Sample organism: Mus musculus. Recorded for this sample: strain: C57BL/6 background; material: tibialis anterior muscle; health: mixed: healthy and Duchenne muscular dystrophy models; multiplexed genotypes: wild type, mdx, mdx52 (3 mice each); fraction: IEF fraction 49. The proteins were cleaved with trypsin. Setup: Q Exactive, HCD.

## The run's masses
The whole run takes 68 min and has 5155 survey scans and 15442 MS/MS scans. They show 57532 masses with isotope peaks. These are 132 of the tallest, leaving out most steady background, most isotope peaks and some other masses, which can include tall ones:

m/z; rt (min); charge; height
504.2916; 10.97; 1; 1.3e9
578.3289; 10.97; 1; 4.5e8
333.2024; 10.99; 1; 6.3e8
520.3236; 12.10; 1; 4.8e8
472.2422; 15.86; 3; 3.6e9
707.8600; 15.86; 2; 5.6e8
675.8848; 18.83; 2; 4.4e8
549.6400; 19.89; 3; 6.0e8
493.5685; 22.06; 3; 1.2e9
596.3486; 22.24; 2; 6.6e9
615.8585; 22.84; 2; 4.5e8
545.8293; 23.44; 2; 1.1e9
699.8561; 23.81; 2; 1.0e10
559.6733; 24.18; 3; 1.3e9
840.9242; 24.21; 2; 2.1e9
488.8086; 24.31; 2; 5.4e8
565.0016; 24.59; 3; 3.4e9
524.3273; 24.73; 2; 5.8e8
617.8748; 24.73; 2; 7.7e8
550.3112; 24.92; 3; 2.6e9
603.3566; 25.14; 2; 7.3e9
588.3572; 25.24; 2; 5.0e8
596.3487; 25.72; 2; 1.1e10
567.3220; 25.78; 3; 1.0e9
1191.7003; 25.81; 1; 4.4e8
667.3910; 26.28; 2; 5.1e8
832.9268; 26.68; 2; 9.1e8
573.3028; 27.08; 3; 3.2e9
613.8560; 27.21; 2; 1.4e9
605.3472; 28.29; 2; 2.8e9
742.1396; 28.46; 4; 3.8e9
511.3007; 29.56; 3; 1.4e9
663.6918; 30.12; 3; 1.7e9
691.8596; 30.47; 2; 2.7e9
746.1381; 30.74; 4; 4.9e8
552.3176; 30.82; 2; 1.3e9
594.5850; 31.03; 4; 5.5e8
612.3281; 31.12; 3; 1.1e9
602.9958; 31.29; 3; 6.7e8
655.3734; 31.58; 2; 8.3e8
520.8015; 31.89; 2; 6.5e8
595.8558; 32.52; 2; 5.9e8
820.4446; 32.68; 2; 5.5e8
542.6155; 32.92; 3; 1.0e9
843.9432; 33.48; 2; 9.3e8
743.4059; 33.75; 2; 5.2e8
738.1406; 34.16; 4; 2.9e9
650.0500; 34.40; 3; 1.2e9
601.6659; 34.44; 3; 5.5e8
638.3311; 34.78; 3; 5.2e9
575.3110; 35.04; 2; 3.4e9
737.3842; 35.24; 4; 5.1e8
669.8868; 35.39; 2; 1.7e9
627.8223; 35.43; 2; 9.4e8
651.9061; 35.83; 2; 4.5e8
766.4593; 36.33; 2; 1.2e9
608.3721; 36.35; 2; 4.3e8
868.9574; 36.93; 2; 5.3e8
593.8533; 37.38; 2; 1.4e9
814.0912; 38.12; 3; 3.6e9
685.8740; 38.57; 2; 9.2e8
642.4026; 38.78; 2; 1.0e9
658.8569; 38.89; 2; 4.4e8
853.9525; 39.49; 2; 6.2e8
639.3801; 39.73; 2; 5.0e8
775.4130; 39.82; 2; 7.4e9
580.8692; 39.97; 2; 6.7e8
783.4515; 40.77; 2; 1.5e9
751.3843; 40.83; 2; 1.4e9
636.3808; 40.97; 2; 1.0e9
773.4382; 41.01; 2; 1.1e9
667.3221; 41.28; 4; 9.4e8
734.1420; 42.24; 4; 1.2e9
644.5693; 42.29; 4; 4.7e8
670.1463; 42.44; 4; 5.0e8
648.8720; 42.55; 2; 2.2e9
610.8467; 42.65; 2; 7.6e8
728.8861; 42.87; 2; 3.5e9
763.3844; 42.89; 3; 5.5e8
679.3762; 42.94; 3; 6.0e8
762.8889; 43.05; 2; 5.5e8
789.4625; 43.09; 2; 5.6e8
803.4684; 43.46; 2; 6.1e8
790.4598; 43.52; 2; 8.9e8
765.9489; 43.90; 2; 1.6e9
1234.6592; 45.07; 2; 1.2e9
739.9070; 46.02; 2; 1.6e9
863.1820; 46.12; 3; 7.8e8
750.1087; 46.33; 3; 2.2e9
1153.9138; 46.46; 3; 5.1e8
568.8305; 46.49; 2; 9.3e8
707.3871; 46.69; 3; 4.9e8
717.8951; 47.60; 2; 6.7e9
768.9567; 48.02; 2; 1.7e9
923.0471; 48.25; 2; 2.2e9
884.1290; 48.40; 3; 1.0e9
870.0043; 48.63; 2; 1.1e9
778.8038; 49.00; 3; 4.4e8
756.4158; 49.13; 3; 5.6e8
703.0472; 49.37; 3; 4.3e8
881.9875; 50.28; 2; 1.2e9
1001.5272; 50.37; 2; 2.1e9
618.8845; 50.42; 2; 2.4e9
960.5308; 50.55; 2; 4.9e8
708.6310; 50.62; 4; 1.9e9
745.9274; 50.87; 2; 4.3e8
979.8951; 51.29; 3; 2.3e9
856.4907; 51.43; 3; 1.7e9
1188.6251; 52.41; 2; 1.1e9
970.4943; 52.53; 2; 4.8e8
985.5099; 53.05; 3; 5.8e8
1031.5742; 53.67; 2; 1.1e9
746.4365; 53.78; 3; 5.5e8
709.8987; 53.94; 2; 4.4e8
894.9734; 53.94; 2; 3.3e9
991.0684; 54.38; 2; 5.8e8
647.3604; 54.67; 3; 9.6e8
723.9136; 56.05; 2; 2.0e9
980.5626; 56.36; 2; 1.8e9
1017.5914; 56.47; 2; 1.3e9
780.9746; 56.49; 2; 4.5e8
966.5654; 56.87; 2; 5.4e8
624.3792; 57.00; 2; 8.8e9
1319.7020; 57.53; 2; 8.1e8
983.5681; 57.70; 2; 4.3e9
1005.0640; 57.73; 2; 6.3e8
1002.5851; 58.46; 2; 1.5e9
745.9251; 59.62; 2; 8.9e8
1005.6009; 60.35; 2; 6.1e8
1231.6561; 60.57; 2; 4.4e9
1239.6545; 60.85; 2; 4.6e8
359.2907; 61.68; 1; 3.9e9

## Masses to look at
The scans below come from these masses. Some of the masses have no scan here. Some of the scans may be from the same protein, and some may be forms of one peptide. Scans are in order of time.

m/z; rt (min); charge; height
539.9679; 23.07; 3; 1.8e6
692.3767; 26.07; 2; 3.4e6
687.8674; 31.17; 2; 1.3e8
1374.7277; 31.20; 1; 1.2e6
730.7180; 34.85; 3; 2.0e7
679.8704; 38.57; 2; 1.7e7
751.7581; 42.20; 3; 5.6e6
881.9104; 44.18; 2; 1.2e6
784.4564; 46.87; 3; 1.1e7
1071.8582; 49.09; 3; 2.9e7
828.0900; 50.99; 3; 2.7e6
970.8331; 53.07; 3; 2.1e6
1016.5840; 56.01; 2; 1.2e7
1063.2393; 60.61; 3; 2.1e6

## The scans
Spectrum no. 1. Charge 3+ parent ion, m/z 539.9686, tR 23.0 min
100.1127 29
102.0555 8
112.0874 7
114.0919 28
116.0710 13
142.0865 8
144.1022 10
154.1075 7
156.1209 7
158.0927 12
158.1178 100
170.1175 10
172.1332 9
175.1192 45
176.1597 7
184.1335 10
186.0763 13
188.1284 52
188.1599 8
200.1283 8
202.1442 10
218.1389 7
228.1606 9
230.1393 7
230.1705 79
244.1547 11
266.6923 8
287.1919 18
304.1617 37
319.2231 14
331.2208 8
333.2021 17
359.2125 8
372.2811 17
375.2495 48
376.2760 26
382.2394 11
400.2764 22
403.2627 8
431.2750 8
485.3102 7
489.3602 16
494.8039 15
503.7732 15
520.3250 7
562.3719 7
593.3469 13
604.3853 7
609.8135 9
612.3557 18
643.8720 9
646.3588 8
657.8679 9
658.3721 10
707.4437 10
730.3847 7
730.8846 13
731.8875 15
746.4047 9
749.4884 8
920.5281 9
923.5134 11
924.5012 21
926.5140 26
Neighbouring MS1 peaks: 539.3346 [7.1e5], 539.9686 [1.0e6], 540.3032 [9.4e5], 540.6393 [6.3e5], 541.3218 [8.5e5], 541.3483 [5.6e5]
Best hit: (+229.16)-GLPDK(+229.16)SEEER [confident, 99%]
From: Voltage-dependent L-type calcium channel subunit alpha-1S (Cacna1s, Q02789)
Assignments: y1 (175.1192); y2 (304.1617); y6²⁺ (503.7732); y8²⁺ (609.8135); b1 (287.1919); b2 (400.2764); b4 (612.3557); b5²⁺ (485.3102); b7²⁺ (593.3469); b8²⁺ (657.8679); y1-NH3 (158.0927); a2 (372.2811); imm. E (102.0555); imm. R-NH3 (112.0874); cleaved tag (230.1705); b8²⁺+i (658.3721)

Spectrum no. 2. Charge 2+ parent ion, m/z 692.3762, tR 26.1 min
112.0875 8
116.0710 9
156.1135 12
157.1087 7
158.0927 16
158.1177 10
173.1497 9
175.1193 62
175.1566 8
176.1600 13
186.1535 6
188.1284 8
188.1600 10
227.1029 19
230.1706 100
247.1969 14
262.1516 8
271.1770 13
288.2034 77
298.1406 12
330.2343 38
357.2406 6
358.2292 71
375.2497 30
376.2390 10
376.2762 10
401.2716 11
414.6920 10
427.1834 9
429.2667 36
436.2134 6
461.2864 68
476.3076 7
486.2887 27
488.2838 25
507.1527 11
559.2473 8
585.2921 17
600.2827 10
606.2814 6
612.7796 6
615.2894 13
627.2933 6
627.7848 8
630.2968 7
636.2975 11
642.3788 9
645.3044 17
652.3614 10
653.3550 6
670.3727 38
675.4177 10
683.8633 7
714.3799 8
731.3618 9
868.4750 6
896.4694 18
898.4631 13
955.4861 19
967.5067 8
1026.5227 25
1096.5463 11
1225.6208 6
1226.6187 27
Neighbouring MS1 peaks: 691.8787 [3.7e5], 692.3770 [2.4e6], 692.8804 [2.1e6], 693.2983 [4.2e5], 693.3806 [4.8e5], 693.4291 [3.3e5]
Best hit: (+229.16)-QAGPSPEAELR [confident, 99%]
From: Ribosome biogenesis regulatory protein homolog (Rrs1, Q9CYH6)
Assignments: y1 (175.1193); y2 (288.2034); y4 (488.2838); y6 (714.3799); y8 (898.4631); y9 (955.4861); y10 (1026.5227); b1 (358.2292); b2 (429.2667); b3 (486.2887); b5 (670.3727); b7 (896.4694); b8 (967.5067); b9 (1096.5463); y1-H2O (157.1087); y1-NH3 (158.0927); y2-NH3 (271.1770); b5-H2O (652.3614); a1 (330.2343); a2 (401.2716); a5 (642.3788); a7 (868.4750); precursor-NH3²⁺ (683.8633); int. PE (227.1029); int. PEA (298.1406); int. PEAE (427.1834); imm. R-NH3 (112.0875); cleaved tag (230.1706)

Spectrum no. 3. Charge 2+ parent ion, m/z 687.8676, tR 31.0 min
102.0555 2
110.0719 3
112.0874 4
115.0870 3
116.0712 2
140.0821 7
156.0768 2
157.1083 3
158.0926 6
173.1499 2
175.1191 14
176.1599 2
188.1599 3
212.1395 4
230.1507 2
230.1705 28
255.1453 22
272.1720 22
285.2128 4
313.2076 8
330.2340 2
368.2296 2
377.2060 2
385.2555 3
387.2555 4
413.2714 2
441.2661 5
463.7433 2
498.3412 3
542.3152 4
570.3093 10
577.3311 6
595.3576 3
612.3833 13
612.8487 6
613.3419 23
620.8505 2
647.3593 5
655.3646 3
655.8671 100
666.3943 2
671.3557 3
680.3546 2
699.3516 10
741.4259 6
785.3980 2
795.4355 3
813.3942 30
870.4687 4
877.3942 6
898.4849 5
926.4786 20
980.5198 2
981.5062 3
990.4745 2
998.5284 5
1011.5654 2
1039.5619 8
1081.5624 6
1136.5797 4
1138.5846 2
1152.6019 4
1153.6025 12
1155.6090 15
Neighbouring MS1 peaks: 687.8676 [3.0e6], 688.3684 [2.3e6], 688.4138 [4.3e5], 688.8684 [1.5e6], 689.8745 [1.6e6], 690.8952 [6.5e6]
Best hit: (+229.16)-M(+15.99)QEENIIPR [confident, 99%]
From: Leucine-rich PPR motif-containing protein, mitochondrial (Lrpprc, Q6PB66)
Assignments: y1 (175.1191); y2 (272.1720); y3 (385.2555); y4 (498.3412); y5 (612.3833); y6 (741.4259); y7 (870.4687); y8 (998.5284); b1 (377.2060); b5 (877.3942); b6 (990.4745); y1-H2O (157.1083); y1-NH3 (158.0926); y2-NH3 (255.1453); y3-NH3 (368.2296); y5-NH3 (595.3576); y8-H2O (980.5198); y8-NH3 (981.5062); b2-CH4SO (441.2661); b3-CH4SO (570.3093); b4-CH4SO (699.3516); b5-CH4SO (813.3942); b6-CH4SO (926.4786); b7-CH4SO (1039.5619); precursor-CH4SO²⁺ (655.8671); imm. E (102.0555); imm. R-NH3 (112.0874); cleaved tag (230.1705)

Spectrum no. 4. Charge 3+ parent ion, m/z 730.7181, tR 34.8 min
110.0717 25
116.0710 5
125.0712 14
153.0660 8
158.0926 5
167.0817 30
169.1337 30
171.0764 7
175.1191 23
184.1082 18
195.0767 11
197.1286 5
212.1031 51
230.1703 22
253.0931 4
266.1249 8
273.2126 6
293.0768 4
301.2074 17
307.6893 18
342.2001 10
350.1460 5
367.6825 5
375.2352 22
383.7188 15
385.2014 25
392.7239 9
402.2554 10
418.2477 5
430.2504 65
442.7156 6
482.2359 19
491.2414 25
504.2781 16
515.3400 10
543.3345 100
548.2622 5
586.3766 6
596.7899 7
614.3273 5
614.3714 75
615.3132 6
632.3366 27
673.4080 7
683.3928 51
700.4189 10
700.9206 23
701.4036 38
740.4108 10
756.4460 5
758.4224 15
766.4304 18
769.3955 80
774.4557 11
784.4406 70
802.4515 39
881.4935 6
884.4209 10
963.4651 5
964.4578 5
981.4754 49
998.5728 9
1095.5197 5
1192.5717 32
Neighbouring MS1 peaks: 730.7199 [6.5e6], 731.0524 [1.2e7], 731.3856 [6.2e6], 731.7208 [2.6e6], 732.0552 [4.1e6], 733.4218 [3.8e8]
Best hit: (+229.16)-AELASTPVPNPDHQESLR [confident, 99%]
From: Synaptopodin 2-like protein (Synpo2l, Q8BWB1)
Assignments: y1 (175.1191); y3 (375.2352); y4 (504.2781); y5 (632.3366); y6 (769.3955); y6²⁺ (385.2014); y7 (884.4209); y7²⁺ (442.7156); y8 (981.4754); y8²⁺ (491.2414); y9 (1095.5197); y9²⁺ (548.2622); y10 (1192.5717); y10²⁺ (596.7899); b1 (301.2074); b2 (430.2504); b3 (543.3345); b4 (614.3714); b5 (701.4036); b6 (802.4515); b8 (998.5728); y1-NH3 (158.0926); y5-H2O (614.3273); y5-NH3 (615.3132); y8-H2O (963.4651); y8-NH3 (964.4578); y8-H2O²⁺ (482.2359); b5-H2O (683.3928); b6-H2O (784.4406); b7-H2O (881.4935); a1 (273.2126); a2 (402.2554); a3 (515.3400); a4 (586.3766); a5 (673.4080); a6 (774.4557); int. PV-CO (169.1337); int. PN-CO (184.1082); int. PV (197.1286); int. PN (212.1031); int. DH (253.0931); int. HQ (266.1249); int. PDH (350.1460); imm. H (110.0717); cleaved tag (230.1703)

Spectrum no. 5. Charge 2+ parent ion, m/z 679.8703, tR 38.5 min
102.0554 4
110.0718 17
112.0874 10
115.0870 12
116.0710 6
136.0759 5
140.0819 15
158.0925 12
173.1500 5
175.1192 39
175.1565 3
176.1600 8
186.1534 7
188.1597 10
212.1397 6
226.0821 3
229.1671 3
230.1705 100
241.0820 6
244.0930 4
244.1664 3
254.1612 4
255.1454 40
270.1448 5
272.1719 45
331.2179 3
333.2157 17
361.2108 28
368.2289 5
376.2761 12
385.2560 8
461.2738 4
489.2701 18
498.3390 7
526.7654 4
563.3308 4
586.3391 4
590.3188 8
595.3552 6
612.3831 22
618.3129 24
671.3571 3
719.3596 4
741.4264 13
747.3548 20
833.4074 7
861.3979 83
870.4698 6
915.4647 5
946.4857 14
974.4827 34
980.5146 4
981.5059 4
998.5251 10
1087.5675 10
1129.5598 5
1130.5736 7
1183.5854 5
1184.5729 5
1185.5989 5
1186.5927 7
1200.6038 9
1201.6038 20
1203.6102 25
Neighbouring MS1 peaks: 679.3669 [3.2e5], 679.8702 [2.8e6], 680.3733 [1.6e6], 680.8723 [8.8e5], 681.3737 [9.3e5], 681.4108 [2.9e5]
Compared with scan 3, the neutral mass is about 15.99 Da lighter. Recurring here: that scan's y1, y2, y3, y4, y5, y6, y7 and y8. Shifted by that mass: scan 3's b1 to 361.2108, b5 to 861.3979, b6 to 974.4827.
Best hit: (+229.16)-MQEENIIPR [confident, 99%]
From: Leucine-rich PPR motif-containing protein, mitochondrial (Lrpprc, Q6PB66)
Assignments: y1 (175.1192); y2 (272.1719); y3 (385.2560); y4 (498.3390); y5 (612.3831); y6 (741.4264); y7 (870.4698); y8 (998.5251); b1 (361.2108); b2 (489.2701); b3 (618.3129); b4 (747.3548); b5 (861.3979); b6 (974.4827); b7 (1087.5675); y1-NH3 (158.0925); y2-H2O (254.1612); y2-NH3 (255.1454); y3-NH3 (368.2289); y5-NH3 (595.3552); y8-H2O (980.5146); y8-NH3 (981.5059); a1 (333.2157); a2 (461.2738); a3 (590.3188); a4 (719.3596); a5 (833.4074); a6 (946.4857); precursor-NH3²⁺ (671.3571); int. EN-H2O (226.0821); int. EN (244.0930); imm. E (102.0554); imm. R-NH3 (112.0874); cleaved tag (230.1705)

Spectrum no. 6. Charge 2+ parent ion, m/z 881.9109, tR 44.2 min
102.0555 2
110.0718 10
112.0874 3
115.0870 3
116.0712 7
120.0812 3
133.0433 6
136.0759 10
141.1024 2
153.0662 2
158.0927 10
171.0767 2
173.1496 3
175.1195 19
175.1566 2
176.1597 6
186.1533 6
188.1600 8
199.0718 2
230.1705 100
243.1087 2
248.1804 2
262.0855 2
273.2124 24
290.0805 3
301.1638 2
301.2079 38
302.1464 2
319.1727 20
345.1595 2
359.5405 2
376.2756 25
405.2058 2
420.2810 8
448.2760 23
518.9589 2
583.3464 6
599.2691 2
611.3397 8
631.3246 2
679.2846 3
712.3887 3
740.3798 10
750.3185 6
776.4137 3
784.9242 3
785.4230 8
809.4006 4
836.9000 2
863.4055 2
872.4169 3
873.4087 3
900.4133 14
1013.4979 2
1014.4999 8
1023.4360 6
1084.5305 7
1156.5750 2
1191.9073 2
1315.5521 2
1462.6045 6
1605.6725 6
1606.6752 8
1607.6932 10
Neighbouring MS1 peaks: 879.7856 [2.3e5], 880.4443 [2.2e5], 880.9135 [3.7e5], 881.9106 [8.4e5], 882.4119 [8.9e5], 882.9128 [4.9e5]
Best hit: (+229.16)-AFYEC(+57.02)LAAC(+57.02)EGSR [confident, 99%]
From: Cartilage-associated protein (Crtap, Q9CYD3)
Assignments: y1 (175.1195); y3 (319.1727); y6 (679.2846); y7 (750.3185); y8 (863.4055); y9 (1023.4360); y11 (1315.5521); y12 (1462.6045); b1 (301.2079); b2 (448.2760); b3 (611.3397); b4 (740.3798); b5 (900.4133); b6 (1013.4979); b7 (1084.5305); y1-NH3 (158.0927); y3-H2O (301.1638); y3-NH3 (302.1464); a1 (273.2124); a2 (420.2810); a3 (583.3464); a4 (712.3887); a5 (872.4169); int. EC(+57.02)-CO (262.0855); int. EC(+57.02) (290.0805); int. C(+57.02)LA (345.1595); imm. E (102.0555); imm. R-NH3 (112.0874); imm. F (120.0812); imm. C(cam) (133.0433); imm. Y (136.0759); cleaved tag (230.1705)

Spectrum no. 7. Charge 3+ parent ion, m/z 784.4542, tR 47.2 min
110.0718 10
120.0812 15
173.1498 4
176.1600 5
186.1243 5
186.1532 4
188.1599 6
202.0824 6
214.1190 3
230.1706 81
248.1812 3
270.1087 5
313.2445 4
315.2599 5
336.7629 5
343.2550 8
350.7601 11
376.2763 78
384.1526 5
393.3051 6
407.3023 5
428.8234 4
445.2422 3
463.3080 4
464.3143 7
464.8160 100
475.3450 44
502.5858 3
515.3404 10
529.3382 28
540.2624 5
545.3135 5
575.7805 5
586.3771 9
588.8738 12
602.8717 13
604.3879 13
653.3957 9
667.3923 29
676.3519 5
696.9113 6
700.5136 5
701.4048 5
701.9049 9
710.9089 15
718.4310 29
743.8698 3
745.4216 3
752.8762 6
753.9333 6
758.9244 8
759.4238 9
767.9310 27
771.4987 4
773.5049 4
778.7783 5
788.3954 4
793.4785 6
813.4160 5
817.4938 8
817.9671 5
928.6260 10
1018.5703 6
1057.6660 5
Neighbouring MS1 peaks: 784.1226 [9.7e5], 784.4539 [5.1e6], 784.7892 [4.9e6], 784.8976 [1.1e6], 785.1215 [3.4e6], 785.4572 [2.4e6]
Best hit: (+229.16)-LK(+229.16)IDEFESNVNEVK(+229.16) [confident, 99%]
From: Voltage-dependent L-type calcium channel subunit alpha-1S (Cacna1s, Q02789)
Assignments: y1 (376.2763); y2 (475.3450); y3 (604.3879); y4 (718.4310); y5 (817.4938); y7 (1018.5703); b1 (343.2550); b2 (700.5136); b2²⁺ (350.7601); b3²⁺ (407.3023); b4 (928.6260); b4²⁺ (464.8160); b5 (1057.6660); b5²⁺ (529.3382); b6²⁺ (602.8717); b7²⁺ (667.3923); b8²⁺ (710.9089); b9²⁺ (767.9310); y3-H2O (586.3771); y4-NH3 (701.4048); b8-H2O²⁺ (701.9049); b9-H2O²⁺ (758.9244); b9-NH3²⁺ (759.4238); a1 (315.2599); precursor-NH3³⁺ (778.7783); int. NV-CO (186.1243); int. SN (202.0824); int. NV (214.1190); imm. F (120.0812); cleaved tag (230.1706)

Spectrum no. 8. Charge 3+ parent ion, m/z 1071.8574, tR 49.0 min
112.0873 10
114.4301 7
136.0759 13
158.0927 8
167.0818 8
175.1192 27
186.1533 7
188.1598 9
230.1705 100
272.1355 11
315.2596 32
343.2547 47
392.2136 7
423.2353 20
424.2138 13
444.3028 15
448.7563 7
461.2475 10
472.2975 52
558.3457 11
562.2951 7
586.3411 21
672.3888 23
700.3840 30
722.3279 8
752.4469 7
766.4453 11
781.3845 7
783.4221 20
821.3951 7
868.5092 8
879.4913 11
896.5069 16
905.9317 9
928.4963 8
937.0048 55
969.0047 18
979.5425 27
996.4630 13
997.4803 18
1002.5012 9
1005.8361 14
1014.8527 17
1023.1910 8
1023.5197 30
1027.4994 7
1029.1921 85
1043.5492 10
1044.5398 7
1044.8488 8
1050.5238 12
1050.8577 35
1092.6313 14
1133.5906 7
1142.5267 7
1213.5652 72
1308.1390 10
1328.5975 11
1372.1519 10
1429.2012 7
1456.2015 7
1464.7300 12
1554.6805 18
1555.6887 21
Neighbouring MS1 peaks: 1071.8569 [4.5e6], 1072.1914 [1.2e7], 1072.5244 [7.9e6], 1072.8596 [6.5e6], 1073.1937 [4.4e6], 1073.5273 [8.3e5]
Best hit: (+229.16)-LENNM(+15.99)LM(+15.99)LPSVRPEDAGTYVC(+57.02)TATNR [confident, 99%]
From: Basement membrane-specific heparan sulfate proteoglycan core protein (Hspg2, Q05793)
Assignments: y1 (175.1192); y4 (461.2475); y5 (562.2951); y6 (722.3279); y7 (821.3951); y10 (1142.5267); y11 (1213.5652); y12 (1328.5975); y14 (1554.6805); y18²⁺ (997.4803); b1 (343.2547); b2 (472.2975); b3 (586.3411); b4 (700.3840); y1-NH3 (158.0927); y2-NH3 (272.1355); b5-CH4SO (783.4221); b6-CH4SO (896.5069); a1 (315.2596); a2 (444.3028); a3 (558.3457); a4 (672.3888); precursor-CH4SO³⁺ (1050.5238); imm. R-NH3 (112.0873); imm. Y (136.0759); cleaved tag (230.1705); precursor-CH4SO³⁺+i (1050.8577); y14+i (1555.6887)

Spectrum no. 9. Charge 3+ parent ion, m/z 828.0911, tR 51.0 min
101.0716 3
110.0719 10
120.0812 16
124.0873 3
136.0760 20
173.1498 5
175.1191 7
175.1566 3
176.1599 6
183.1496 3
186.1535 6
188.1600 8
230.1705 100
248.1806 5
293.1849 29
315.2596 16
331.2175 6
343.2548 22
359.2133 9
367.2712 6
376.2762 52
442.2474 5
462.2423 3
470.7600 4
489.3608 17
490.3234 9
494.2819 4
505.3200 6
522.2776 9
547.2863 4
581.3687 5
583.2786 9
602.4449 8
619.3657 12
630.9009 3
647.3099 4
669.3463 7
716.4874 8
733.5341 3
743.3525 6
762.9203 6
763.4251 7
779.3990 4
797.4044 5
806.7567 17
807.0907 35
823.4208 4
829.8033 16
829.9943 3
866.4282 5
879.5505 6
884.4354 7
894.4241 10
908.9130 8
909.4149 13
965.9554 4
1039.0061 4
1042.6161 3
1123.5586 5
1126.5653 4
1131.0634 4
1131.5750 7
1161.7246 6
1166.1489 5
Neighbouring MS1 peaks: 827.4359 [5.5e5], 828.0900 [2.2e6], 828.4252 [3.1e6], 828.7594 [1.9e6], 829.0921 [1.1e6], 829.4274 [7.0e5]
Best hit: (+229.16)-LFEC(+57.02)DRDQM(+15.99)YYNLLK(+229.16) [confident, 99%]
From: Leucine-rich PPR motif-containing protein, mitochondrial (Lrpprc, Q6PB66)
Assignments: y1 (376.2762); y2 (489.3608); y3 (602.4449); y4 (716.4874); y5 (879.5505); y6 (1042.6161); b1 (343.2548); b2 (490.3234); b3 (619.3657); b4 (779.3990); b5 (894.4241); b7²⁺ (583.2786); b8²⁺ (647.3099); a1 (315.2596); a5 (866.4282); precursor-CH4SO³⁺ (806.7567); imm. Q (101.0716); imm. F (120.0812); imm. Y (136.0760); cleaved tag (230.1705); precursor-CH4SO³⁺+i (807.0907)

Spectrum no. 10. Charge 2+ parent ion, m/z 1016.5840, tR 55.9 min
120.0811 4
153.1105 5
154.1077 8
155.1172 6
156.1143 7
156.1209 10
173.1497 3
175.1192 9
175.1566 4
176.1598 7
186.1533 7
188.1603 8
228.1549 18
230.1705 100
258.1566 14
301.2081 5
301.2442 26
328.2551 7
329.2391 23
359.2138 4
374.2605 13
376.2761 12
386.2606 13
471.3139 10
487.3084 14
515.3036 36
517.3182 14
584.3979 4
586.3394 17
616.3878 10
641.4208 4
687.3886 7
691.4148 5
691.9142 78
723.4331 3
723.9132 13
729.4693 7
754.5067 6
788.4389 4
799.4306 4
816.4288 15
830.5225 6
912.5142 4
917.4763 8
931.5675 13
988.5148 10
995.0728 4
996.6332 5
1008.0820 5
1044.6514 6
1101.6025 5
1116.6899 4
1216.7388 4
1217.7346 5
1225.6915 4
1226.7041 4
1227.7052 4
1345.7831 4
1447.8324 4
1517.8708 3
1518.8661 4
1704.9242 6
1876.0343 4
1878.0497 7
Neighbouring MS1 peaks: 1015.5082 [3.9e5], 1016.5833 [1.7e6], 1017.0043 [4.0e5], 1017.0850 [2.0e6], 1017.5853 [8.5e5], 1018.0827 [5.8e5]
Best hit: (+229.16)-AGLLGLLEEMRDEK(+229.16) [fairly confident, 90%]
From: Myosin-8 (Myh8, P13542)
Assignments: y1 (376.2761); b1 (301.2081); b3 (471.3139); b4 (584.3979); b5 (641.4208); b6 (754.5067); b8 (996.6332); y2-H2O (487.3084); cleaved tag (230.1705)

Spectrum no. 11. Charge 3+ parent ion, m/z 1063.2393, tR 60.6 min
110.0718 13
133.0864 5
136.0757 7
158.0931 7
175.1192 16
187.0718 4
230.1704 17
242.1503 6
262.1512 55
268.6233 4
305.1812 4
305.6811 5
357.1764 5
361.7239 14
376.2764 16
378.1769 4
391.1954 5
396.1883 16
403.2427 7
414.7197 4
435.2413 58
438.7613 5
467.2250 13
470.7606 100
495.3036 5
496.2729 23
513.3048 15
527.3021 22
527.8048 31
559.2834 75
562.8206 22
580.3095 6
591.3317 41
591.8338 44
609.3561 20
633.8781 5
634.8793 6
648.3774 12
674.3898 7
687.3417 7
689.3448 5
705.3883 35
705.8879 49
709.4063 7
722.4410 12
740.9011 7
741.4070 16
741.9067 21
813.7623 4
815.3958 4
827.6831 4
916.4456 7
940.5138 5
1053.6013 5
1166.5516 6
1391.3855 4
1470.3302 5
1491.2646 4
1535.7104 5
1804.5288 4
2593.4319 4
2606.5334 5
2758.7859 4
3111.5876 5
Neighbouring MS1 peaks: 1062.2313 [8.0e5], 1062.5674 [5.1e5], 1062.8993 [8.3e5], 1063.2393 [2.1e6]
Best hit: (+229.16)-EHLLM(+15.99)ALAGIDALLIQASYTQQPAESR isolated at M+3 [confident, 99%]
From: Basement membrane-specific heparan sulfate proteoglycan core protein (Hspg2, Q05793)
Assignments: y1 (175.1192); y2 (262.1512); y3 (391.1954); y5 (559.2834); y6 (687.3417); y7 (815.3958); y8 (916.4456); y10 (1166.5516); b2 (496.2729); b3 (609.3561); b3²⁺ (305.1812); b4 (722.4410); b4²⁺ (361.7239); b5²⁺ (435.2413); b6 (940.5138); b6²⁺ (470.7606); b7 (1053.6013); b7²⁺ (527.3021); b8²⁺ (562.8206); b9²⁺ (591.3317); b11²⁺ (705.3883); b12²⁺ (740.9011); y1-NH3 (158.0931); int. DA (187.0718); int. IQ (242.1503); int. AGID (357.1764); imm. H (110.0718); imm. Y (136.0757); cleaved tag (230.1704); b3²⁺+i (305.6811); b7²⁺+i (527.8048); b9²⁺+i (591.8338); b11²⁺+i (705.8879); b12²⁺+i (741.4070); b12²⁺+2i (741.9067)

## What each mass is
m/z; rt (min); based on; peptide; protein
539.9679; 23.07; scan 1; (+229.16)-GLPDK(+229.16)SEEER; Cacna1s
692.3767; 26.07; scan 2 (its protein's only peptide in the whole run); (+229.16)-QAGPSPEAELR; Rrs1 (rests on one peptide)
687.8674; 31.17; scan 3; (+229.16)-M(+15.99)QEENIIPR; Lrpprc
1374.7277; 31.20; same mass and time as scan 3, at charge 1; (+229.16)-M(+15.99)QEENIIPR; Lrpprc
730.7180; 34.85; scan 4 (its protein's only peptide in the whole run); (+229.16)-AELASTPVPNPDHQESLR; Synpo2l (rests on one peptide)
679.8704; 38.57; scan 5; (+229.16)-MQEENIIPR; Lrpprc
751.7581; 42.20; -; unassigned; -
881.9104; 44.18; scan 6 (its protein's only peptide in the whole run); (+229.16)-AFYEC(+57.02)LAAC(+57.02)EGSR; Crtap (rests on one peptide)
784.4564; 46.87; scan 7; (+229.16)-LK(+229.16)IDEFESNVNEVK(+229.16); Cacna1s
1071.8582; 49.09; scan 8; (+229.16)-LENNM(+15.99)LM(+15.99)LPSVRPEDAGTYVC(+57.02)TATNR; Hspg2
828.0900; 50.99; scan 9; (+229.16)-LFEC(+57.02)DRDQM(+15.99)YYNLLK(+229.16); Lrpprc
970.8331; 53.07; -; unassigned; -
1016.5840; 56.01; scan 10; (+229.16)-AGLLGLLEEMRDEK(+229.16); Myh8
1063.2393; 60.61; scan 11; (+229.16)-EHLLM(+15.99)ALAGIDALLIQASYTQQPAESR isolated at M+3; Hspg2

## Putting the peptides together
- Scans 1 and 7: 2 peptides of Voltage-dependent L-type calcium channel subunit alpha-1S (Cacna1s, Q02789). These scans cover residues 689-698 and 720-733 of its 1852 residues.
- Scans 3, 5 and 9: 2 peptides of Leucine-rich PPR motif-containing protein, mitochondrial (Lrpprc, Q6PB66). These scans cover residues 948-962 and 980-988 of its 1392 residues.
- Scans 8 and 11: 2 peptides of Basement membrane-specific heparan sulfate proteoglycan core protein (Hspg2, Q05793). These scans cover residues 1075-1101 and 2942-2967 of its 3707 residues.